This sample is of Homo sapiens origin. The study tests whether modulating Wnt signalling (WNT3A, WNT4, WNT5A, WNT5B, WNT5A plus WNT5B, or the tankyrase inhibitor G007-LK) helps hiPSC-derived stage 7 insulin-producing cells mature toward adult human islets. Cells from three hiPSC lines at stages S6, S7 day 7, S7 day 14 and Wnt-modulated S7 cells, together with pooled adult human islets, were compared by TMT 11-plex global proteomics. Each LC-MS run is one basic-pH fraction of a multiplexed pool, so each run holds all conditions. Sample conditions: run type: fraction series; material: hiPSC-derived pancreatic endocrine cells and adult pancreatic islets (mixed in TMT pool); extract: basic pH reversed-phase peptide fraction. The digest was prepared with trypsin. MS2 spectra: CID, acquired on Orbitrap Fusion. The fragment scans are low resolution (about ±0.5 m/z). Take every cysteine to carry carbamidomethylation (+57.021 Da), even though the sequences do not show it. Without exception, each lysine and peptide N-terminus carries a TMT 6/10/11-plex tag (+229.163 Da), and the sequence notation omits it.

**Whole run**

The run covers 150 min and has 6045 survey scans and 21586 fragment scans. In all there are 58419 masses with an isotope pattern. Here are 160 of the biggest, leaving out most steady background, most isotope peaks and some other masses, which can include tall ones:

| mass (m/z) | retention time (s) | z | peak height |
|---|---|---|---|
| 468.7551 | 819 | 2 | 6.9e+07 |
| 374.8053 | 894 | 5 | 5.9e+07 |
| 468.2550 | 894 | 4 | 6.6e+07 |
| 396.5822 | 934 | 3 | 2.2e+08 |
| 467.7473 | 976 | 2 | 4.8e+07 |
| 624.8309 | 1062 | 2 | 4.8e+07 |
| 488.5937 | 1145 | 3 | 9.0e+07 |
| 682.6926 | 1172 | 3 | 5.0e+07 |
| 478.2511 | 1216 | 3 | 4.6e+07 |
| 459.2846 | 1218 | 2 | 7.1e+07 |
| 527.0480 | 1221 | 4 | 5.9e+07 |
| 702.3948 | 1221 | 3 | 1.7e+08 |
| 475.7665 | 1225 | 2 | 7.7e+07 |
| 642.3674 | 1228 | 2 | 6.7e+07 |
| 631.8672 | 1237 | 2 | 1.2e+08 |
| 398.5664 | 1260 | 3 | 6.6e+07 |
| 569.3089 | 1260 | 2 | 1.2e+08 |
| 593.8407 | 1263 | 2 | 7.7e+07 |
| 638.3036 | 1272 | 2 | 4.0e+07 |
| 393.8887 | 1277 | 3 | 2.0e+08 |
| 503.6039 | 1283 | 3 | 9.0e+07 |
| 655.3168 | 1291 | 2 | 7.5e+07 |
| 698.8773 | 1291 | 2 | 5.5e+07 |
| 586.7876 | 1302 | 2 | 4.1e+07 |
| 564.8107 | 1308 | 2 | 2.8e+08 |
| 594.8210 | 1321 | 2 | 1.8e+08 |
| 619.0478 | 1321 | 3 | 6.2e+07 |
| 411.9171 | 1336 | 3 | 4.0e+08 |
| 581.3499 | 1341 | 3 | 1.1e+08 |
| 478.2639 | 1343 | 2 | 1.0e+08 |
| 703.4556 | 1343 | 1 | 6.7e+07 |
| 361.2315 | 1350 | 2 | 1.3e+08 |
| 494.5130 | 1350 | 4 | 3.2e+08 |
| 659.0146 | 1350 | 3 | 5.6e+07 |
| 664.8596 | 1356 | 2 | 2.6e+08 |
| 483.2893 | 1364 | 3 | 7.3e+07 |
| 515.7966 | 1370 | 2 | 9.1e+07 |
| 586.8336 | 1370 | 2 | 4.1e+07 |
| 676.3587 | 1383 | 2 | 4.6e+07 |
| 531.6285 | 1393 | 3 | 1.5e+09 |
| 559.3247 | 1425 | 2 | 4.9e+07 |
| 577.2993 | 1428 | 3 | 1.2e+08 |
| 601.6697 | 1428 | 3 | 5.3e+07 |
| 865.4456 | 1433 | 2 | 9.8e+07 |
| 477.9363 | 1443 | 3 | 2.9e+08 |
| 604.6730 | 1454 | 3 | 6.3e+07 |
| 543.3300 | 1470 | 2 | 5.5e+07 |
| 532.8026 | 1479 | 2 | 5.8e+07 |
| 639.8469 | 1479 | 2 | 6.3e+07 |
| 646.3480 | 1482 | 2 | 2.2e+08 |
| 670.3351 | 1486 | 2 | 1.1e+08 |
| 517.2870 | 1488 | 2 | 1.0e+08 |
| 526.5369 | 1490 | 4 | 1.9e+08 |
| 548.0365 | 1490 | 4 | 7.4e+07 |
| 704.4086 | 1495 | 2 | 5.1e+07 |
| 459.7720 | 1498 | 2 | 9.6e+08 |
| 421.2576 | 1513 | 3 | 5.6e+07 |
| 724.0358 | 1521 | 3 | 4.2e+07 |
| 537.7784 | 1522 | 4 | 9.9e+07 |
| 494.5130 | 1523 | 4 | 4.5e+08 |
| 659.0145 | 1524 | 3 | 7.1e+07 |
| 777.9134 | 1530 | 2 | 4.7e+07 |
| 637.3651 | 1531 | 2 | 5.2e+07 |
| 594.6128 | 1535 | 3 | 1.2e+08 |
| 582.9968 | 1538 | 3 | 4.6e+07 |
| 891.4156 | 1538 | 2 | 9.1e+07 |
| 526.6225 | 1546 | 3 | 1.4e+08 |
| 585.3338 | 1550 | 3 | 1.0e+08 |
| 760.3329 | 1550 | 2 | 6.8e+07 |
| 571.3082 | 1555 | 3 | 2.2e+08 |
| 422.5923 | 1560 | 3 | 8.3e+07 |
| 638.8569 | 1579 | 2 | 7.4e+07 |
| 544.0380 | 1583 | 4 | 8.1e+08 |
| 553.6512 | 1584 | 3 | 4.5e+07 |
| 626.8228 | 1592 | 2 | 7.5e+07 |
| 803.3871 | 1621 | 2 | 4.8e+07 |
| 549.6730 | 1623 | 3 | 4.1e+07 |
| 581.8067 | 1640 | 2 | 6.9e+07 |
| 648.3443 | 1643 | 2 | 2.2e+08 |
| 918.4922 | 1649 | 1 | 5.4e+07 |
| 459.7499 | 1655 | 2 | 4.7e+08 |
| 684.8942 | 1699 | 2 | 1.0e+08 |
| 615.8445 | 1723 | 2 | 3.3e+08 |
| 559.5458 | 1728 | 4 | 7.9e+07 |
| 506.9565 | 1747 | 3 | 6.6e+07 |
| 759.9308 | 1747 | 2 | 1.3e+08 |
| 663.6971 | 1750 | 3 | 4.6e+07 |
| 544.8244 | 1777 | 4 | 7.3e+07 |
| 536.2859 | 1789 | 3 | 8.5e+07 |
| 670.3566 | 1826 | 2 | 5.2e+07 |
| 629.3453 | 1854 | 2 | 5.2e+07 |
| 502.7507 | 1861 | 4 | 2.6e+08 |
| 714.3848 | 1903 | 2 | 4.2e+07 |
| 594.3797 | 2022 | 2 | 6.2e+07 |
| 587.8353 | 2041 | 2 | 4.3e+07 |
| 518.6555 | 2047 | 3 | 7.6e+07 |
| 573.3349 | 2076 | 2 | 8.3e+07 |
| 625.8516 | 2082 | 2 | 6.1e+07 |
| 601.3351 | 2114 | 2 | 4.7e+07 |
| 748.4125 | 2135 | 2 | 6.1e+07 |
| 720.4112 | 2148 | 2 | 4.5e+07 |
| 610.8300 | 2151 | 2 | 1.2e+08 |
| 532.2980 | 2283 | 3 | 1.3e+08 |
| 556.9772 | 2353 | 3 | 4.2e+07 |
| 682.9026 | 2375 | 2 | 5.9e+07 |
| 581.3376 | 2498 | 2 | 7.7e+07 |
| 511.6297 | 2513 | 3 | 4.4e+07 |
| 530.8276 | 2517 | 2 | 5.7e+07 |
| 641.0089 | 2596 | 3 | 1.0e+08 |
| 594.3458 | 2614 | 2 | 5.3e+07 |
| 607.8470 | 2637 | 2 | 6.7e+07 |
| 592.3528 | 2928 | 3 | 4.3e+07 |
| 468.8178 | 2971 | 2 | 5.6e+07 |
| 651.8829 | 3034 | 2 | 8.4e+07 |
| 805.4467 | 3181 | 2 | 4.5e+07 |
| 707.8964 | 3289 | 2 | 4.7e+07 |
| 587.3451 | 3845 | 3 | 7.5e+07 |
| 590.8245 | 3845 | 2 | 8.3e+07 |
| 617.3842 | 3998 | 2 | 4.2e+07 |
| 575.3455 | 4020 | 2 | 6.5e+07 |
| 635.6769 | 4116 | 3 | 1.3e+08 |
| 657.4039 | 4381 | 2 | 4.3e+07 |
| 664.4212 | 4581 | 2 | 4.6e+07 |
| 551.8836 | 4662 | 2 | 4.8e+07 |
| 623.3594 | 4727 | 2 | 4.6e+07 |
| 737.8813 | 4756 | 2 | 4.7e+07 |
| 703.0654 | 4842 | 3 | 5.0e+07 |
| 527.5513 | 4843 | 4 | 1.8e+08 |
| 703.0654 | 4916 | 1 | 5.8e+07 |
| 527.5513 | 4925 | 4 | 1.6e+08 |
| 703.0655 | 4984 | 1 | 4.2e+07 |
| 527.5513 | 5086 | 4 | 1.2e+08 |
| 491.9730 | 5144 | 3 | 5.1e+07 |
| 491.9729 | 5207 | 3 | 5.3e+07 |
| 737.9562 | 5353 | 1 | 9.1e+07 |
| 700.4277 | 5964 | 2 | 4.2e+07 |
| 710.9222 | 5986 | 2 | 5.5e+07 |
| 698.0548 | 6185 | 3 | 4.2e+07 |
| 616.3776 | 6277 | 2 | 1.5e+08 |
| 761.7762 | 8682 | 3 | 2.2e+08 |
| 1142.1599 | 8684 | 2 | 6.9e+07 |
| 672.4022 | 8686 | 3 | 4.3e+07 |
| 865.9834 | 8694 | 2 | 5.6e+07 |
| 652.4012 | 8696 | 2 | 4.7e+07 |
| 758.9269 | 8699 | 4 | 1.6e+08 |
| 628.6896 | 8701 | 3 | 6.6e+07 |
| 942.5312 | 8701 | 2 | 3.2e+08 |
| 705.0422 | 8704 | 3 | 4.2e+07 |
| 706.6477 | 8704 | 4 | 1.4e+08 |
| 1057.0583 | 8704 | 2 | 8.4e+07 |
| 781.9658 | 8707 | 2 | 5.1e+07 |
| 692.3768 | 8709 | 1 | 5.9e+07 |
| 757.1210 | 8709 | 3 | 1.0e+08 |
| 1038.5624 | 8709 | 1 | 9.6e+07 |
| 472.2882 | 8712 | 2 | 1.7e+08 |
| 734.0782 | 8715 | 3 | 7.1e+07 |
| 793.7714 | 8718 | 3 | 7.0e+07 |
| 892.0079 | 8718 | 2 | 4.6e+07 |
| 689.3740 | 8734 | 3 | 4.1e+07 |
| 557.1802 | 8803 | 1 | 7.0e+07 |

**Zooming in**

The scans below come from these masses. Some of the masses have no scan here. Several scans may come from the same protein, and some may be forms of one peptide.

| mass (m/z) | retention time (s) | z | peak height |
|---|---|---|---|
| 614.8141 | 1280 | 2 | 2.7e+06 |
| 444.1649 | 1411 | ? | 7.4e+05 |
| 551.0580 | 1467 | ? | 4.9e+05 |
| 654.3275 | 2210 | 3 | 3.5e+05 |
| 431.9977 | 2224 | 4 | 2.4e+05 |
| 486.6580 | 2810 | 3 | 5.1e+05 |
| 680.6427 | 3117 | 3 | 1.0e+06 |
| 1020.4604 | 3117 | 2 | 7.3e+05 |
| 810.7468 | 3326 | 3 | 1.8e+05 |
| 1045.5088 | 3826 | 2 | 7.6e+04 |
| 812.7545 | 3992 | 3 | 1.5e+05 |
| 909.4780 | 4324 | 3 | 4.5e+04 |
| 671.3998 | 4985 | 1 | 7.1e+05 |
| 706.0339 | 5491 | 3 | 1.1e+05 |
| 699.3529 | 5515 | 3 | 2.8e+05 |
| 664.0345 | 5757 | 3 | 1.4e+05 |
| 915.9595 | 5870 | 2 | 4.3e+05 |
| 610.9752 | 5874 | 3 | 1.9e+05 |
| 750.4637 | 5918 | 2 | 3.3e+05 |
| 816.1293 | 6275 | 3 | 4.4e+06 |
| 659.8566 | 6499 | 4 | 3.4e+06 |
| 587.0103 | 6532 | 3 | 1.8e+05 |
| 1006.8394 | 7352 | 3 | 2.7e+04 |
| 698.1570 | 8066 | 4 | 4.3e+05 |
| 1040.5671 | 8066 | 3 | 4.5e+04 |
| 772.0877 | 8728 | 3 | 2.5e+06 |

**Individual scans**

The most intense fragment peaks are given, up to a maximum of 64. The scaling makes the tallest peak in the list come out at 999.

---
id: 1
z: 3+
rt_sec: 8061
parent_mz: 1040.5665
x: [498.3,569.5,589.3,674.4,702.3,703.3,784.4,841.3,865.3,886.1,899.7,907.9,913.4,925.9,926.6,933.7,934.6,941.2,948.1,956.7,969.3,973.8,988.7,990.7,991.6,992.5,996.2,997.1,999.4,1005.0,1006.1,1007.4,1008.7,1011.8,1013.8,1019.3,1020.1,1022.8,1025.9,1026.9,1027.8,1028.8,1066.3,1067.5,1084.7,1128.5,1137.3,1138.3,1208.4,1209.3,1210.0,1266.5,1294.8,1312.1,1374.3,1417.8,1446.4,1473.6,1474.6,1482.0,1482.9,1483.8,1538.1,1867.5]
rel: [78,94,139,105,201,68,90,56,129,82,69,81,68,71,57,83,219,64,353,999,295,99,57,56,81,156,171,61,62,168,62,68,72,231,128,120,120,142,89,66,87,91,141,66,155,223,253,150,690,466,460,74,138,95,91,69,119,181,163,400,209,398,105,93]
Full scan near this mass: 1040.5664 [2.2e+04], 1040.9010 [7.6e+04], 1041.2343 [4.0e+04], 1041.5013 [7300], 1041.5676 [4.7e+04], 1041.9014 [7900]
Ion assignments:
- 498.3: y4
- 907.9: y15^2
- 956.7: y16^2 +P
- 992.5: y17^2 +A
- 1027.8: y18^2 +A
- 1084.7: y19^2 +N
- 1128.5: y20^2 +S
- 1266.5: y22^2 +IY
- 1294.8: y23^2 +G
- 589.3: b5
- 702.3: b6 +I
- 865.3: b7 +Y
- 1066.3: b9 +SN
- 1137.3: b10 +A
- 1208.4: b11 +A
- 996.2: b18^2
- 1312.1: b23^2
- 1473.6: b26^2 +PLL
- 841.3: b16-H2O^2
- 703.3: b6 iso1
- 1067.5: b9 iso1
- 1138.3: b10 iso1
- 1209.3: b11 iso1
Match: GSGTGIYSNAAPPPVTYQGNLYR(me2)PLLR - 35%

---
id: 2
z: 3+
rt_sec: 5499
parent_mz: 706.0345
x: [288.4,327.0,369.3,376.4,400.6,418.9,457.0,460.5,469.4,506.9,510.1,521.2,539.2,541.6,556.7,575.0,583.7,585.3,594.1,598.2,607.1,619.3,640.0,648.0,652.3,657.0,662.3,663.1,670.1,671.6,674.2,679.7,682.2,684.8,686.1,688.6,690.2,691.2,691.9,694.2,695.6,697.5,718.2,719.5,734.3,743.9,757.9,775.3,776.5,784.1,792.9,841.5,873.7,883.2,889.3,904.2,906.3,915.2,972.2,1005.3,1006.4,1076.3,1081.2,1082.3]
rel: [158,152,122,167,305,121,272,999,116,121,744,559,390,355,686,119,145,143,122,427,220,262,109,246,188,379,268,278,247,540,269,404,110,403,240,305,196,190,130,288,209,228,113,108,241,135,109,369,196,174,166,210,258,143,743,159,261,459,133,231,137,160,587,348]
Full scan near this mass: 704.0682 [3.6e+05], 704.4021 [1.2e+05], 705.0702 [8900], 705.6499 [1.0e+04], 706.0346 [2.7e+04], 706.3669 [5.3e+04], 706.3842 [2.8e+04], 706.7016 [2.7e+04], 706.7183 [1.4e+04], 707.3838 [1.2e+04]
Ion assignments:
- 288.4: y2 +IR
- 718.2: y6
- 775.3: y7 +G
- 652.3: b4
- 400.6: b5^2 +F
- 457.0: b6^2 +L
- 556.7: b8^2 +QA
- 607.1: b9^2 +T
- 671.6: b10^2 +E
- 743.9: b12^2 +GS
- 792.9: b13^2 +V
- 915.2: b15^2 +ED
- 784.1: b13-H2O^2
- 521.2: b7^2 or b3-H2O
- 539.2: b3 or y10^2
- 776.5: y7 iso1
Match: GDHIFLQATEGSVEDIR - 99%

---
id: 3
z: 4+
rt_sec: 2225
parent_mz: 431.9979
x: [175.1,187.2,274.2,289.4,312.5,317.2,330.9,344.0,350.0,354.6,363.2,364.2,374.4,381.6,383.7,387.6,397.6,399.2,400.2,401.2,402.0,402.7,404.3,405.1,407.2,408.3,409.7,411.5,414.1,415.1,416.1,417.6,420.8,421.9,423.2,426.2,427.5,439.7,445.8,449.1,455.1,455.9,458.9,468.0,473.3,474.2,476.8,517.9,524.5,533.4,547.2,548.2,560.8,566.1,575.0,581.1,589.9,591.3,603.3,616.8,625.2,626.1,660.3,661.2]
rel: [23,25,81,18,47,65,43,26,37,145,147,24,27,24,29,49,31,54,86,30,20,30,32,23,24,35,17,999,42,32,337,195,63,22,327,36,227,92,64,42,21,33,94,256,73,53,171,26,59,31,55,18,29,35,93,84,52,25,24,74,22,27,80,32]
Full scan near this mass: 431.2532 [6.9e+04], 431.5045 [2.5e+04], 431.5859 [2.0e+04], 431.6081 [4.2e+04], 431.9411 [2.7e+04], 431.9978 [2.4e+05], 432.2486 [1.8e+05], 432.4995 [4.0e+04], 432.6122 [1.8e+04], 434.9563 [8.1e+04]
Ion assignments:
- 175.1: y1 +R
- 363.2: y3 +TS
- 476.8: y8^2
- 400.2: b2 +AV
- 547.2: b3 +M(ox)
- 274.2: b3^2
- 660.3: b4 +L
- 575.0: b8^2
- 427.5: prec-H2O^4
- 364.2: y3 iso1
- 401.2: b2 iso1
- 548.2: b3 iso1
- 661.2: b4 iso1
Match: AVM(ox)LLHTHTITSR - 95%

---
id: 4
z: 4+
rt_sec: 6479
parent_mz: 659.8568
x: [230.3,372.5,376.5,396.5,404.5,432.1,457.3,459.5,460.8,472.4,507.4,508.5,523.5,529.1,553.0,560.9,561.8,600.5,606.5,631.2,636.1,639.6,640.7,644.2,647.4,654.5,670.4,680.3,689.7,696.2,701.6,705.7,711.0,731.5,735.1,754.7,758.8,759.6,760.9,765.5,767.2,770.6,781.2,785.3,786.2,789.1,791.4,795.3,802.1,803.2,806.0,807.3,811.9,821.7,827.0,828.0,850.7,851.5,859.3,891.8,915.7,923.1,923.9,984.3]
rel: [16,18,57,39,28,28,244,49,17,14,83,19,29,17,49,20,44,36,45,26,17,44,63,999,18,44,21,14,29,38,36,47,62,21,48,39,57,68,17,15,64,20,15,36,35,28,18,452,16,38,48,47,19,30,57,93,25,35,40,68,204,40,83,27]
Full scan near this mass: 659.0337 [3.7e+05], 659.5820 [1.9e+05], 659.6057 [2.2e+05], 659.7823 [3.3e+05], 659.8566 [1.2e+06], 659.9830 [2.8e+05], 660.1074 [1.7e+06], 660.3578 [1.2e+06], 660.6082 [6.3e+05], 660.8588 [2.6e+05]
Ion assignments:
- 523.5: y2 +M(ox)K
- 670.4: y3 +F
- 600.5: b3 +LEQ
- 731.5: b4 +M
- 701.6: b8^2
- 915.7: b12^2
- 984.3: b13^2 +H
Match: LEQMPSKEDAIEHFM(ox)K - 55% / LEQM(ox)PSKEDAIEHFMK - 45%

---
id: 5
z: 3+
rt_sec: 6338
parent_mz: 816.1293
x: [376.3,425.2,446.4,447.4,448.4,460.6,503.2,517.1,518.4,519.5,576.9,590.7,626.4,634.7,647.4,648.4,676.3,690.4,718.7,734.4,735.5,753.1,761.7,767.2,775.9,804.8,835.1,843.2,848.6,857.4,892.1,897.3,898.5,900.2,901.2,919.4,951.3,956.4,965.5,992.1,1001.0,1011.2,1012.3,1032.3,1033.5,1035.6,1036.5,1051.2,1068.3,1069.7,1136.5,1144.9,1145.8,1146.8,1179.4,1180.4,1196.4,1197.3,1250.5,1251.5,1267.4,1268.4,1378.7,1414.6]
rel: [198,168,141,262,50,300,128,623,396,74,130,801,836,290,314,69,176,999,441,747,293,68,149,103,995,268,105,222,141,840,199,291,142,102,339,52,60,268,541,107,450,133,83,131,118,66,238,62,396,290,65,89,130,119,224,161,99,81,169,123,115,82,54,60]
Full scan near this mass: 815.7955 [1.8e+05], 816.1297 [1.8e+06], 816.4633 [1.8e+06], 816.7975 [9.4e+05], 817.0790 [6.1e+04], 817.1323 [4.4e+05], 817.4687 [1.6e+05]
Ion assignments:
- 376.3: y1 +K
- 447.4: y2 +A
- 518.4: y3 +A
- 647.4: y4 +E
- 897.3: y6 +YS
- 1011.2: y7 +N
- 1068.3: y8 +G
- 1196.4: y9 +Q
- 1267.4: y10 +A
- 634.7: y10^2
- 1414.6: y11 +F
- 919.4: b4
- 460.6: b4^2
- 517.1: b5^2 +L
- 590.7: b6^2 +F
- 626.4: b7^2 +A
- 1378.7: b8 +Q
- 690.4: b8^2
- 718.7: b9^2 +G
- 775.9: b10^2 +N
- 965.5: b13^2 +YSE
- 1001.0: b14^2 +A
- 1036.5: b15^2 +A
- 734.4: y5 or b2
- 857.4: y14^2 or b11^2
- 1250.5: b7 or y10-NH3
- 448.4: y2 iso1
- 519.5: y3 iso1
- 648.4: y4 iso1
- 1012.3: y7 iso1
- 1197.3: y9 iso1
- 1268.4: y10 iso1
Match: KFNALFAQGNYSEAAK - 99%

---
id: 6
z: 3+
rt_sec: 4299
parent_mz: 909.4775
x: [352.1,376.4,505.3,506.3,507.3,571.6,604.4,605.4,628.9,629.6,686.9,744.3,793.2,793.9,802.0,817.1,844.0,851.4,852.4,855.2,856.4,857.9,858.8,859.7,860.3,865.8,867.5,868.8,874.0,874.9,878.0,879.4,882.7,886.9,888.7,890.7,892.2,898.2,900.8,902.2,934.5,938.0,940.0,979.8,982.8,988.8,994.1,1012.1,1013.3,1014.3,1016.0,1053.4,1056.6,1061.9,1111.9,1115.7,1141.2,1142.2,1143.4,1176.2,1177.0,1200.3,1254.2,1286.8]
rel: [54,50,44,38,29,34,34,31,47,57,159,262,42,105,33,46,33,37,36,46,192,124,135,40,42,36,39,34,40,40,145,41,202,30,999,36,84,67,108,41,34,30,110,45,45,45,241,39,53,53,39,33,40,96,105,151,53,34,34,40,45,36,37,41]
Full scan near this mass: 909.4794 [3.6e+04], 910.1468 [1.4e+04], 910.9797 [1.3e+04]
Ion assignments:
- 505.3: y2 +EK
- 604.4: y3 +V
- 744.3: b9^2
- 938.0: b12^2 +VEC
- 1111.9: b15^2 +TM(ox)V
Match: KDVVIQDDDVECTM(ox)VEK - 99%

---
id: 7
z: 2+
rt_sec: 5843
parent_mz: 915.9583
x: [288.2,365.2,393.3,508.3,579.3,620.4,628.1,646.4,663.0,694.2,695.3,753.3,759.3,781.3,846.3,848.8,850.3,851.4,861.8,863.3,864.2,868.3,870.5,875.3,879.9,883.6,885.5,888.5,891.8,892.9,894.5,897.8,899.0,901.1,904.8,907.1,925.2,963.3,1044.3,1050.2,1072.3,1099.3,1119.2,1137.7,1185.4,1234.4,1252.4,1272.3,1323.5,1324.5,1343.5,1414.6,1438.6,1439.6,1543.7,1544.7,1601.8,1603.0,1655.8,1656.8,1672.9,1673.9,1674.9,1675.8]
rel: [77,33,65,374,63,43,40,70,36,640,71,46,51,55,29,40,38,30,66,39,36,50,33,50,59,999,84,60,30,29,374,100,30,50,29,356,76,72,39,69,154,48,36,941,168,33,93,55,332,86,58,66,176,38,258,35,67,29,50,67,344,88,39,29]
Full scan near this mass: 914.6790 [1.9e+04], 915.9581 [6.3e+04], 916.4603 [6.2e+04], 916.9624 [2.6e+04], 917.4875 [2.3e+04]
Ion assignments:
- 288.2: y2 +LR
- 646.4: y6
- 759.3: y7 +I
- 963.3: y9 +GF
- 1137.7: y11 +SS
- 1252.4: y12 +D
- 1323.5: y13 +A
- 1438.6: y14 +D
- 393.3: b1 +Y
- 508.3: b2 +D
- 579.3: b3 +A
- 694.2: b4 +D
- 781.3: b5 +S
- 868.3: b6 +S
- 925.2: b7 +G
- 1072.3: b8 +F
- 1185.4: b9 +I
- 1272.3: b10 +S
- 1343.5: b11 +A
- 1414.6: b12 +A
- 1543.7: b13 +E
- 1656.8: b14 +L
- 628.1: y6-H2O
- 888.5: y8-H2O
- 1234.4: y12-H2O
- 850.3: b6-H2O
- 365.2: a1
- 753.3: a5
- 1044.3: a8
- 907.1: prec-H2O^2
- 695.3: b4 iso1
- 1324.5: y13 iso1
- 1439.6: y14 iso1
- 1544.7: b13 iso1
Match: YDADSSGFISAAELR - 99%

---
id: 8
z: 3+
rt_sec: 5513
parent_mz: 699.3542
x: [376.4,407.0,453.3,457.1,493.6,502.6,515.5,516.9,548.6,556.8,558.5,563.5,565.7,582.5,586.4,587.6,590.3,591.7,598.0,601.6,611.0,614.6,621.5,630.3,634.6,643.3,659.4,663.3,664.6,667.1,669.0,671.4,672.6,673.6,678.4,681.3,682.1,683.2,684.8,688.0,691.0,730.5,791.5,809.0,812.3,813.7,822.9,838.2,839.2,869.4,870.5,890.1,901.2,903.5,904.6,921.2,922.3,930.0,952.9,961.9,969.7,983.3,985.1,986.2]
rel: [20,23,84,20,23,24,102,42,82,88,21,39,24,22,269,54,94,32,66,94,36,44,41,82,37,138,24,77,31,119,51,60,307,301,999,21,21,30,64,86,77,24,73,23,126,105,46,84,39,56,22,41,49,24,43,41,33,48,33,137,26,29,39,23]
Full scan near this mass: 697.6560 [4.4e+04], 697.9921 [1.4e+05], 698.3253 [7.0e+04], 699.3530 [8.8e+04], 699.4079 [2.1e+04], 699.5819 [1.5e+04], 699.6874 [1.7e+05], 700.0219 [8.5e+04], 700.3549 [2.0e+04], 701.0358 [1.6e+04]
Ion assignments:
- 453.3: y3 +YDR
- 590.3: y4 +H
- 838.2: y6 +FT
- 515.5: b3 +VAD
- 586.4: b4 +A
- 812.3: b6 +IL
- 869.4: b7 +G
- 630.3: b10^2 +NQM(ox)
- 961.9: b15^2
- 587.6: b4 iso1
- 839.2: y6 iso1
- 870.5: b7 iso1
Match: VADAILGNQM(ox)FTHYDR - 99%

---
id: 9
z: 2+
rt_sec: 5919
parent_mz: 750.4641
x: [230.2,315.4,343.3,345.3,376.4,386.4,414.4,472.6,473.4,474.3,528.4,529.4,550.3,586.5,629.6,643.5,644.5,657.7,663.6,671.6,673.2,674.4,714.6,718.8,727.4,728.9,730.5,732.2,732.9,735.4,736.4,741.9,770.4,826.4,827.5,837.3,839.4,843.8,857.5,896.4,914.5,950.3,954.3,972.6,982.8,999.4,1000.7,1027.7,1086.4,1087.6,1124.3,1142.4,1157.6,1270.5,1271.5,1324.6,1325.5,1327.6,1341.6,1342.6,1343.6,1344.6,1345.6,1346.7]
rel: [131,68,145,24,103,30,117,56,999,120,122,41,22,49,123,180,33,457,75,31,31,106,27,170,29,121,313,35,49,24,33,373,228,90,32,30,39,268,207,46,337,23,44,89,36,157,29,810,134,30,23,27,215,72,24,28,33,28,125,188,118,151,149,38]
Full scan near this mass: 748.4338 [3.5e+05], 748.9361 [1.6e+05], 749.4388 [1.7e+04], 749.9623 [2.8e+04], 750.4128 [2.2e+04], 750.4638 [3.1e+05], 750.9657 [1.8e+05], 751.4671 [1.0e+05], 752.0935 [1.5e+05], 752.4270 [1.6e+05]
Ion assignments:
- 376.4: y1 +K
- 473.4: y2 +P
- 586.5: y3 +L
- 643.5: y4 +G
- 730.5: y5 +S
- 843.8: y6 +L
- 972.6: y7 +E
- 1157.6: y9 +AN
- 343.3: b1 +L
- 414.4: b2 +A
- 528.4: b3 +N
- 657.7: b4 +E
- 770.4: b5 +L
- 857.5: b6 +S
- 914.5: b7 +G
- 1027.7: b8 +L
- 839.4: b6-H2O
- 896.4: b7-H2O
- 315.4: a1
- 386.4: a2
- 629.6: a4
- 741.9: prec-H2O^2
- 474.3: y2 iso1
- 529.4: b3 iso1
- 644.5: y4 iso1
Match: LANELSGLPK - 99%

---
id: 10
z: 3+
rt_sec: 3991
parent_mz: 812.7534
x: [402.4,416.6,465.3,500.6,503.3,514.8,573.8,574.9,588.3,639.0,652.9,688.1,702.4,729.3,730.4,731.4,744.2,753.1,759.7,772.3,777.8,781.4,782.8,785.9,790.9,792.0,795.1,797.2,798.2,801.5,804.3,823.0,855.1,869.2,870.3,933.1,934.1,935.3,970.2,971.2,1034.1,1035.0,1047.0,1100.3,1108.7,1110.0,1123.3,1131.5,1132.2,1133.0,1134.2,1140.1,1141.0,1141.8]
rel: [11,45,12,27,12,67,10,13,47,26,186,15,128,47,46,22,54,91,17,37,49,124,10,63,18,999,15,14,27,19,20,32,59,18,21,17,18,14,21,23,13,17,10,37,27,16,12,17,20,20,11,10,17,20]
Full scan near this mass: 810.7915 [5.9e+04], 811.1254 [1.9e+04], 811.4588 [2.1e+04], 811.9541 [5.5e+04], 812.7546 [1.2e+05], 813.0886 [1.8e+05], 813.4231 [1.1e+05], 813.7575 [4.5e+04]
Ion assignments:
- 729.3: y6
- 702.4: b2 +DK
- 781.4: b10^2
Match: DKEPVFEVTGM(ox)PENVDR - 99%

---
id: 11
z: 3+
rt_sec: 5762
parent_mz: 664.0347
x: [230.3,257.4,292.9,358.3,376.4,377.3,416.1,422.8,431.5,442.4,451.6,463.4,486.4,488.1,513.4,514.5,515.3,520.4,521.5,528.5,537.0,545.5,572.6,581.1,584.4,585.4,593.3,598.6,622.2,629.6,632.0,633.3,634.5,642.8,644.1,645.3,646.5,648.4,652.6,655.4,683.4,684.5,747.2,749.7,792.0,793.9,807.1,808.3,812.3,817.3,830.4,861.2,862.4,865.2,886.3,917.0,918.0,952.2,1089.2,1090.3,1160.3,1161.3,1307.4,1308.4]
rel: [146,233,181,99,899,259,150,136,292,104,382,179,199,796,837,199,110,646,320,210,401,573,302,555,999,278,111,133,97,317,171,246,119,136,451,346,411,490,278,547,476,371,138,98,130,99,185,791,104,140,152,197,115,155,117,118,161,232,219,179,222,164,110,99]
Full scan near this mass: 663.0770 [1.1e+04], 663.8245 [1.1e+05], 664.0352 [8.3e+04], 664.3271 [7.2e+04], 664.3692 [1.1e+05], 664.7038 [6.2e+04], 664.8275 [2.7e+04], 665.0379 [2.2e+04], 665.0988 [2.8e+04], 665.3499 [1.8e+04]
Ion assignments:
- 376.4: y1 +K
- 513.4: y2 +H
- 257.4: y2^2
- 584.4: y3 +A
- 292.9: y3^2
- 683.4: y4 +V
- 830.4: y5 +F
- 416.1: y5^2
- 451.6: y6^2 +A
- 817.3: y12^2
- 486.4: b2 +QQ
- 633.3: b3 +F
- 488.1: b6^2 +NNL
- 545.5: b7^2 +D
- 581.1: b8^2 +A
- 808.3: b12^2
- 358.3: b1 or y1-H2O
- 377.3: y1 iso1
- 514.5: y2 iso1
- 585.4: y3 iso1
- 634.5: b3 iso1
Match: QQFNNLDAFVAHK - 99%

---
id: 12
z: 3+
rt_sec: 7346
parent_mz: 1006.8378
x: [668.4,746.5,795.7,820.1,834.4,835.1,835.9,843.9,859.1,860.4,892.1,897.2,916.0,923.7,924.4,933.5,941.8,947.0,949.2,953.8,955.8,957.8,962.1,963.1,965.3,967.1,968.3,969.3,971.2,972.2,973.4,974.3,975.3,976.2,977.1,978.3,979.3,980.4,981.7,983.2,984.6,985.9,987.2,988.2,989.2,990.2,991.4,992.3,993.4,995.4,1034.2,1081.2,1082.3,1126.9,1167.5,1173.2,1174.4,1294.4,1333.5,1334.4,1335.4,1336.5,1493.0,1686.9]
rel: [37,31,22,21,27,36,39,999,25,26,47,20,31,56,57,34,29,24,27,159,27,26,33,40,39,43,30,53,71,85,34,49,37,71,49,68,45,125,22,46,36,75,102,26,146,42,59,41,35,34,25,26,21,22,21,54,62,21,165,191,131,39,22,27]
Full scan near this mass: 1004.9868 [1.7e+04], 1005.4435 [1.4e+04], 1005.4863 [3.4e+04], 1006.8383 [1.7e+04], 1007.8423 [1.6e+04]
Ion assignments:
- 843.9: y13^2
- 859.1: b5
- 987.2: b6 +Q
- 1173.2: b8 +GE
- 1333.5: b9 +C
- 988.2: b6 iso1
Match: LCENLQGECPPPPSELNSVEYK - 90%

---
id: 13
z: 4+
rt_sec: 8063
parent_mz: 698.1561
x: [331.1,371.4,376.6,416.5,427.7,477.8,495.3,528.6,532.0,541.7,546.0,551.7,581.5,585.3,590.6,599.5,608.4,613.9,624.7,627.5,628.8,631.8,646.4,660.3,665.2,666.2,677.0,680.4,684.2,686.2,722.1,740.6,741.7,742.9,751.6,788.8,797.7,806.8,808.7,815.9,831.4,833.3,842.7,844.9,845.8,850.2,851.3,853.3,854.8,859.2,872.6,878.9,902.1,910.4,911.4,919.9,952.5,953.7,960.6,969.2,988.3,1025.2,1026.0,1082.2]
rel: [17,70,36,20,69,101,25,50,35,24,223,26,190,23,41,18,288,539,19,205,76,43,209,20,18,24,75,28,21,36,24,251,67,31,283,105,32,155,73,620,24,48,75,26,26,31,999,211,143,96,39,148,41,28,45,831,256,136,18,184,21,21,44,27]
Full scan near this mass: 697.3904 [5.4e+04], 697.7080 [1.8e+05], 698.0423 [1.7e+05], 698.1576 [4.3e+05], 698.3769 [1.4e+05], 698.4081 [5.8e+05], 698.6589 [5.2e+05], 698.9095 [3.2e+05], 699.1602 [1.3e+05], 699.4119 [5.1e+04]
Ion assignments:
- 815.9: y12^2
- 851.3: y13^2 +A
- 919.9: y14^2 +H
- 969.2: y15^2 +V
- 646.4: y15^3
- 1082.2: y17^2 +IL
- 627.5: b5
- 740.6: b6 +I
- 853.3: b7 +L
- 952.5: b8 +V
- 788.8: b14^2
- 844.9: b15^2 +L
- 741.7: b6 iso1
Match: GLGAVILVHAENGDLIAQEQKR - 99%

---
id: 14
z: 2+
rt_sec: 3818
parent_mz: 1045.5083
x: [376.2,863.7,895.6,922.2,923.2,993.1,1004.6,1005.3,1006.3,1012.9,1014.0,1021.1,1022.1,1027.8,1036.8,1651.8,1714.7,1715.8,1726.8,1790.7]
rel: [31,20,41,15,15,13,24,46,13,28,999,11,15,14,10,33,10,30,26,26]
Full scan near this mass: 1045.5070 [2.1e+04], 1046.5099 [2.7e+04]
Ion assignments:
- 376.2: y1 +K
- 895.6: y13^2
Match: APNYSCVM(ox)TGSWDK - 90%

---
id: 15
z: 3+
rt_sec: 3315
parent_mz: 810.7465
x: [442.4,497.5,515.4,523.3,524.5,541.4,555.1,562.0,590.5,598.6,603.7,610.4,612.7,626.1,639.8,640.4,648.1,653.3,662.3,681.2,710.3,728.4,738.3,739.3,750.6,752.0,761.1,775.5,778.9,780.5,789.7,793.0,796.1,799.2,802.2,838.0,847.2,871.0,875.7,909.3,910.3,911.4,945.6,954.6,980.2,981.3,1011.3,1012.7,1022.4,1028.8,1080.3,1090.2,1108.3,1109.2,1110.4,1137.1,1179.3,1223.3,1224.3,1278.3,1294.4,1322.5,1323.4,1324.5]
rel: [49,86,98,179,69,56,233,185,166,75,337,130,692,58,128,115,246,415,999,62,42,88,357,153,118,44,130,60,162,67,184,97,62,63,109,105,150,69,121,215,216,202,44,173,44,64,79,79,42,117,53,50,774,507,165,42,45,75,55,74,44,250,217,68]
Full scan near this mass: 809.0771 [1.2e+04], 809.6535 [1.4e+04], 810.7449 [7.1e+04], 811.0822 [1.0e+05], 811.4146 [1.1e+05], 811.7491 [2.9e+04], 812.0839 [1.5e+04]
Ion assignments:
- 523.3: y5
- 610.4: y6 +S
- 681.2: y7 +A
- 738.3: y8 +G
- 910.3: y10 +TA
- 1011.3: y11 +T
- 1108.3: y12 +P
- 555.1: y12^2
- 562.0: b6^2
- 612.7: b7^2 +T
- 1322.5: b8 +V
- 662.3: b8^2
- 761.1: b10^2 +PT
- 875.7: b13^2 +TAG
- 954.6: b15^2 +AS
- 1080.3: b18^2 +PGP
- 838.0: b12-H2O^2
- 847.2: b12^2 or b4-NH3
- 739.3: y8 iso1
- 1109.2: y12 iso1
- 1323.4: b8 iso1
Match: RYWEEETVPTTAGASPGPPR - 99%

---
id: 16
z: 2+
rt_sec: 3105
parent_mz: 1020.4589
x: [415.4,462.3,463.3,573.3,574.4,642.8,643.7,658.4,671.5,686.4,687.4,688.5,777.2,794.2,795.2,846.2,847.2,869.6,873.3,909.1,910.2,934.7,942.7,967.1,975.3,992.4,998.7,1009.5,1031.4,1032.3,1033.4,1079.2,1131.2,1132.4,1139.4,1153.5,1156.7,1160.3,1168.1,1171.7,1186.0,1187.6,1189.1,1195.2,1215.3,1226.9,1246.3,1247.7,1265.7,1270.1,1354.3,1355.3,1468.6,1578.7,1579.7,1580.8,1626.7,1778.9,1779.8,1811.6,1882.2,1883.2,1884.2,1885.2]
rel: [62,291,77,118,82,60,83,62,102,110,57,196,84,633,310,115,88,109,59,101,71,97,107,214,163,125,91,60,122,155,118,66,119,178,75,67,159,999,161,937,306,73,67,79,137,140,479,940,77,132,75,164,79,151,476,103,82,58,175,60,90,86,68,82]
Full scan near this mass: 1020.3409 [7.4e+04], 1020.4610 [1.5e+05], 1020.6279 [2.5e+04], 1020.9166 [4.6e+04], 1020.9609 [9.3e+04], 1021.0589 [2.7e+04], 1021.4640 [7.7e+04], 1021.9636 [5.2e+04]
Ion assignments:
- 462.3: y4
- 794.2: y7 +CGD
- 909.1: y8 +D
- 1354.3: y11 +CWV
- 573.3: b4
- 686.4: b5 +I
- 846.2: b6 +C
- 1032.3: b7 +W
- 1131.2: b8 +V
- 1246.3: b9 +D
- 1578.7: b12 +CGD
- 777.2: y7-NH3
- 658.4: a5
- 463.3: y4 iso1
- 687.4: b5 iso1
- 795.2: y7 iso1
- 910.2: y8 iso1
- 1033.4: b7 iso1
Match: GQGTICWVDCGDAESR - 99%

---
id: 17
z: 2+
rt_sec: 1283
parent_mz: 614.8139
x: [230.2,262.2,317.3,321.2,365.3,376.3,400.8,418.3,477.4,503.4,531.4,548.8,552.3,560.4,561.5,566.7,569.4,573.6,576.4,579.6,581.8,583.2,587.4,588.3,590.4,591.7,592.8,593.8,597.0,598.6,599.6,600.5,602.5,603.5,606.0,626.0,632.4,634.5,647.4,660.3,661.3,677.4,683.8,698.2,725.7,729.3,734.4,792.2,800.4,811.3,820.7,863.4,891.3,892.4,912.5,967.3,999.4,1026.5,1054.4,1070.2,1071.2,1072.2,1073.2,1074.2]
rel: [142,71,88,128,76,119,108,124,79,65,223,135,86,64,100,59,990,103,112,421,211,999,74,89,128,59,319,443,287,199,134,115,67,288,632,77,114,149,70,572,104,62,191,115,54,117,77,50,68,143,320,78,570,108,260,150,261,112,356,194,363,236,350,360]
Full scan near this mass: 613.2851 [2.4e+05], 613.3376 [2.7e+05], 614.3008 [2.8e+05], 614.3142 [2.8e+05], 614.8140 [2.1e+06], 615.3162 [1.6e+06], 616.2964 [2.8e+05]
Ion assignments:
- 569.4: y4
- 698.2: y5 +E
- 811.3: y6 +L
- 912.5: y7 +T
- 317.3: b1 +S
- 418.3: b2 +T
- 531.4: b3 +L
- 660.3: b4 +E
- 820.7: b5 +C
- 891.3: b6 +A
- 1054.4: b7 +Y
- 321.2: y2-NH3
- 552.3: y4-NH3
- 503.4: a3
- 606.0: prec-H2O^2
- 661.3: b4 iso1
- 892.4: b6 iso1
Match: STLECAYR - 99%

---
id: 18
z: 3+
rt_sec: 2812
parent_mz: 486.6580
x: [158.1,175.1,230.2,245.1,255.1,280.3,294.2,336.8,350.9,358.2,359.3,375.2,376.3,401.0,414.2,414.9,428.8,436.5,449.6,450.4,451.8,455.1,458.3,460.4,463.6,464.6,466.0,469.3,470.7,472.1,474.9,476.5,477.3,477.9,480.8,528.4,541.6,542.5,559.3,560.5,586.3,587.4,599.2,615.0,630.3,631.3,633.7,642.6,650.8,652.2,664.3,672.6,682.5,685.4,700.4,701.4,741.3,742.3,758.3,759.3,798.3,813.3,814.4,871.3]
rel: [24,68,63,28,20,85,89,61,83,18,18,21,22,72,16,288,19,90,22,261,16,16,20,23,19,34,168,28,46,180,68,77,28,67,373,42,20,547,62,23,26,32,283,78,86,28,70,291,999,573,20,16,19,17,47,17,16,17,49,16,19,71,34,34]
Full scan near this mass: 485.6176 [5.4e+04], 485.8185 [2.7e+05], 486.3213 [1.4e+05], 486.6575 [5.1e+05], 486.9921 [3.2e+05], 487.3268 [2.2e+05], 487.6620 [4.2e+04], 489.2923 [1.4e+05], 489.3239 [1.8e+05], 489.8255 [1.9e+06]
Ion assignments:
- 175.1: y1 +R
- 375.2: y3 +IS
- 280.3: y5^2 +AL
- 630.3: y6 +A
- 436.5: y8^2 +LQ
- 587.4: b1 +K
- 294.2: b1^2
- 700.4: b2 +L
- 350.9: b2^2
- 414.9: b3^2 +Q
- 450.4: b4^2 +A
- 542.5: b6^2 +AL
- 599.2: b7^2 +I
- 642.6: b8^2 +S
- 158.1: y1-NH3
- 480.8: prec-H2O^3
- 631.3: y6 iso1
- 701.4: b2 iso1
Match: KLQAALISR - 99%

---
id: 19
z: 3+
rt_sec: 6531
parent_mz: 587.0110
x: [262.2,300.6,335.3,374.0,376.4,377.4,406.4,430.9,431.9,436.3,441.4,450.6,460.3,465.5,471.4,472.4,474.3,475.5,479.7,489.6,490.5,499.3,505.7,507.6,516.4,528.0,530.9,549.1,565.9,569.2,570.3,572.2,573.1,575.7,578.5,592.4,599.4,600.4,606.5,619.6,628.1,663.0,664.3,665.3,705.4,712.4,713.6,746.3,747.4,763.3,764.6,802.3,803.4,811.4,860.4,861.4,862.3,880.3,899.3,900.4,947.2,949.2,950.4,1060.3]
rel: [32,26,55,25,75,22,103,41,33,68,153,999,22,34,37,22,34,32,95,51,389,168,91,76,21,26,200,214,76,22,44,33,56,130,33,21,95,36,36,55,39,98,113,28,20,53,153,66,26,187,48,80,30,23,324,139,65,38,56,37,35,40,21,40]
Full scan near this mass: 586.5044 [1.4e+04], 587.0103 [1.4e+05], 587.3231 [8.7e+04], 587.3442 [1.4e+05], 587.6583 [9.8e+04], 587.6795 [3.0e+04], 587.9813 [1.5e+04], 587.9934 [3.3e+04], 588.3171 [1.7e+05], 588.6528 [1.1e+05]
Ion assignments:
- 376.4: y1 +K
- 592.4: y3 +SE
- 705.4: y4 +L
- 802.3: y5 +P
- 450.6: y6^2 +P
- 471.4: b3 +GAI
- 599.4: b4 +Q
- 746.3: b5 +F
- 860.4: b6 +N
- 479.7: b7^2 +P
- 441.4: y6-H2O^2
- 575.7: b9-H2O^2 or b9-NH3^2
- 377.4: y1 iso1
- 600.4: b4 iso1
- 747.4: b5 iso1
- 803.4: y5 iso1
- 861.4: b6 iso1
Match: GAIQFNPPLSEK - 99%

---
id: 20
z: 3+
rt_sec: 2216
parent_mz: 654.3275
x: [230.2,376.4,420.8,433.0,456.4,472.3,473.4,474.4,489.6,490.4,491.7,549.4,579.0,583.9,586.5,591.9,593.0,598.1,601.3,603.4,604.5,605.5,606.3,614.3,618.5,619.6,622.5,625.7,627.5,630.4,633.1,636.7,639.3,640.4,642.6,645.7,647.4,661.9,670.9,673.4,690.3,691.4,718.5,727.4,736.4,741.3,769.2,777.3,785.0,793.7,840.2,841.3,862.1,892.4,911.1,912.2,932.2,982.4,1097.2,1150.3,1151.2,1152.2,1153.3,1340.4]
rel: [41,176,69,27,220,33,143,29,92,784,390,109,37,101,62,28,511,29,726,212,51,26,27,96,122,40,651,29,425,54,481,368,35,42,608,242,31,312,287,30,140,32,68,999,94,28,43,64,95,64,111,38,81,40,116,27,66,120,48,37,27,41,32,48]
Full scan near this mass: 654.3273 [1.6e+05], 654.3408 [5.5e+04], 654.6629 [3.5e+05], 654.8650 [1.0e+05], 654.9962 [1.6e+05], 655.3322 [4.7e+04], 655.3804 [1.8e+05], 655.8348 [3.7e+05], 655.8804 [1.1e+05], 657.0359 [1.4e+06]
Ion assignments:
- 376.4: y1 +K
- 603.4: y3 +LN
- 690.3: y4 +S
- 777.3: y5 +S
- 606.3: b3 +TCD
- 769.2: b4 +Y
- 840.2: b5 +A
- 456.4: b6^2 +A
- 982.4: b7 +A
- 491.7: b7^2
- 549.4: b8^2 +D
- 593.0: b9^2 +S
- 636.7: b10^2 +S
- 472.3: y2-H2O
- 673.4: y4-NH3
- 583.9: b9-H2O^2
- 627.5: b10-H2O^2
- 670.9: b11-H2O^2
- 741.3: a4
- 473.4: y2-NH3 or b2-H2O
- 490.4: y2 or y7^2
- 604.5: y3 iso1
- 691.4: y4 iso1
- 841.3: b5 iso1
Match: TCDYAAADSSSLNK - 99%

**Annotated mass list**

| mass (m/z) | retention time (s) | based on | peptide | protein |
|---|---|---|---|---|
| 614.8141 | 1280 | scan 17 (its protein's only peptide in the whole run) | STLECAYR | SMG5 (rests on one peptide) |
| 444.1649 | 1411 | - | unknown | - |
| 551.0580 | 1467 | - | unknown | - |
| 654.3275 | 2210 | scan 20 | TCDYAAADSSSLNK | ZFP64 |
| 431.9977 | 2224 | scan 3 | AVM(ox)LLHTHTITSR | GCN1 |
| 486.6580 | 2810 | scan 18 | KLQAALISR | GOLGB1 |
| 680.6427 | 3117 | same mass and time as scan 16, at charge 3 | GQGTICWVDCGDAESR | PDIA5 |
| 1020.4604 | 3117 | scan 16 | GQGTICWVDCGDAESR | PDIA5 |
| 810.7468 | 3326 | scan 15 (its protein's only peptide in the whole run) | RYWEEETVPTTAGASPGPPR | WDR46 (rests on one peptide) |
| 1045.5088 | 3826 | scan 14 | APNYSCVM(ox)TGSWDK | RAE1 |
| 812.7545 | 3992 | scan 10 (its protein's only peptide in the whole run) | DKEPVFEVTGM(ox)PENVDR | MEX3C (or a close relative) (rests on one peptide) |
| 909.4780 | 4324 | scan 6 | KDVVIQDDDVECTM(ox)VEK | PRKCA (or a close relative) |
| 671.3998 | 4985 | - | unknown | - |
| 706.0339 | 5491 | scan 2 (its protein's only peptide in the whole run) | GDHIFLQATEGSVEDIR | SIPA1L3 (rests on one peptide) |
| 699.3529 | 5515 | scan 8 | VADAILGNQM(ox)FTHYDR | CLTC |
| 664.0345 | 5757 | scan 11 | QQFNNLDAFVAHK | ZFP64 |
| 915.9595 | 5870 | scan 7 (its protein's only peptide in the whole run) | YDADSSGFISAAELR | SCGN (rests on one peptide) |
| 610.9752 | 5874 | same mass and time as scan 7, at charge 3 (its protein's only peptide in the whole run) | YDADSSGFISAAELR | SCGN (rests on one peptide) |
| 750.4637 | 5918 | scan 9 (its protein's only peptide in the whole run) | LANELSGLPK | GALNT12 (rests on one peptide) |
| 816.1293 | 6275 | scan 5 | KFNALFAQGNYSEAAK | CLTC |
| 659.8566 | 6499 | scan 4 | LEQMPSKEDAIEHFM(ox)K (site uncertain) | PARP1 |
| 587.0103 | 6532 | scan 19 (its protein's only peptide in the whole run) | GAIQFNPPLSEK | KDM1B (rests on one peptide) |
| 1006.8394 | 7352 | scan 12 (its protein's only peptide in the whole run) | LCENLQGECPPPPSELNSVEYK | PAPPA2 (rests on one peptide) |
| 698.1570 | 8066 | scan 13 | GLGAVILVHAENGDLIAQEQKR | CRMP1 |
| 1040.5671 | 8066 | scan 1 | GSGTGIYSNAAPPPVTYQGNLYR(me2)PLLR (only a guess) | XRN2, if the peptide is right |
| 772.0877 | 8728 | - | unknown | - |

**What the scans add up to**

- Scans 5 and 8: 2 peptides of Clathrin heavy chain 1 (CLTC, Q00610). These scans cover residues 367-382 and 595-610 of its 1675 residues.
- Scans 11 and 20: 2 peptides of Zinc finger protein 64 (ZFP64, Q9NTW7). These scans cover residues 38-50 and 207-220 of its 645 residues.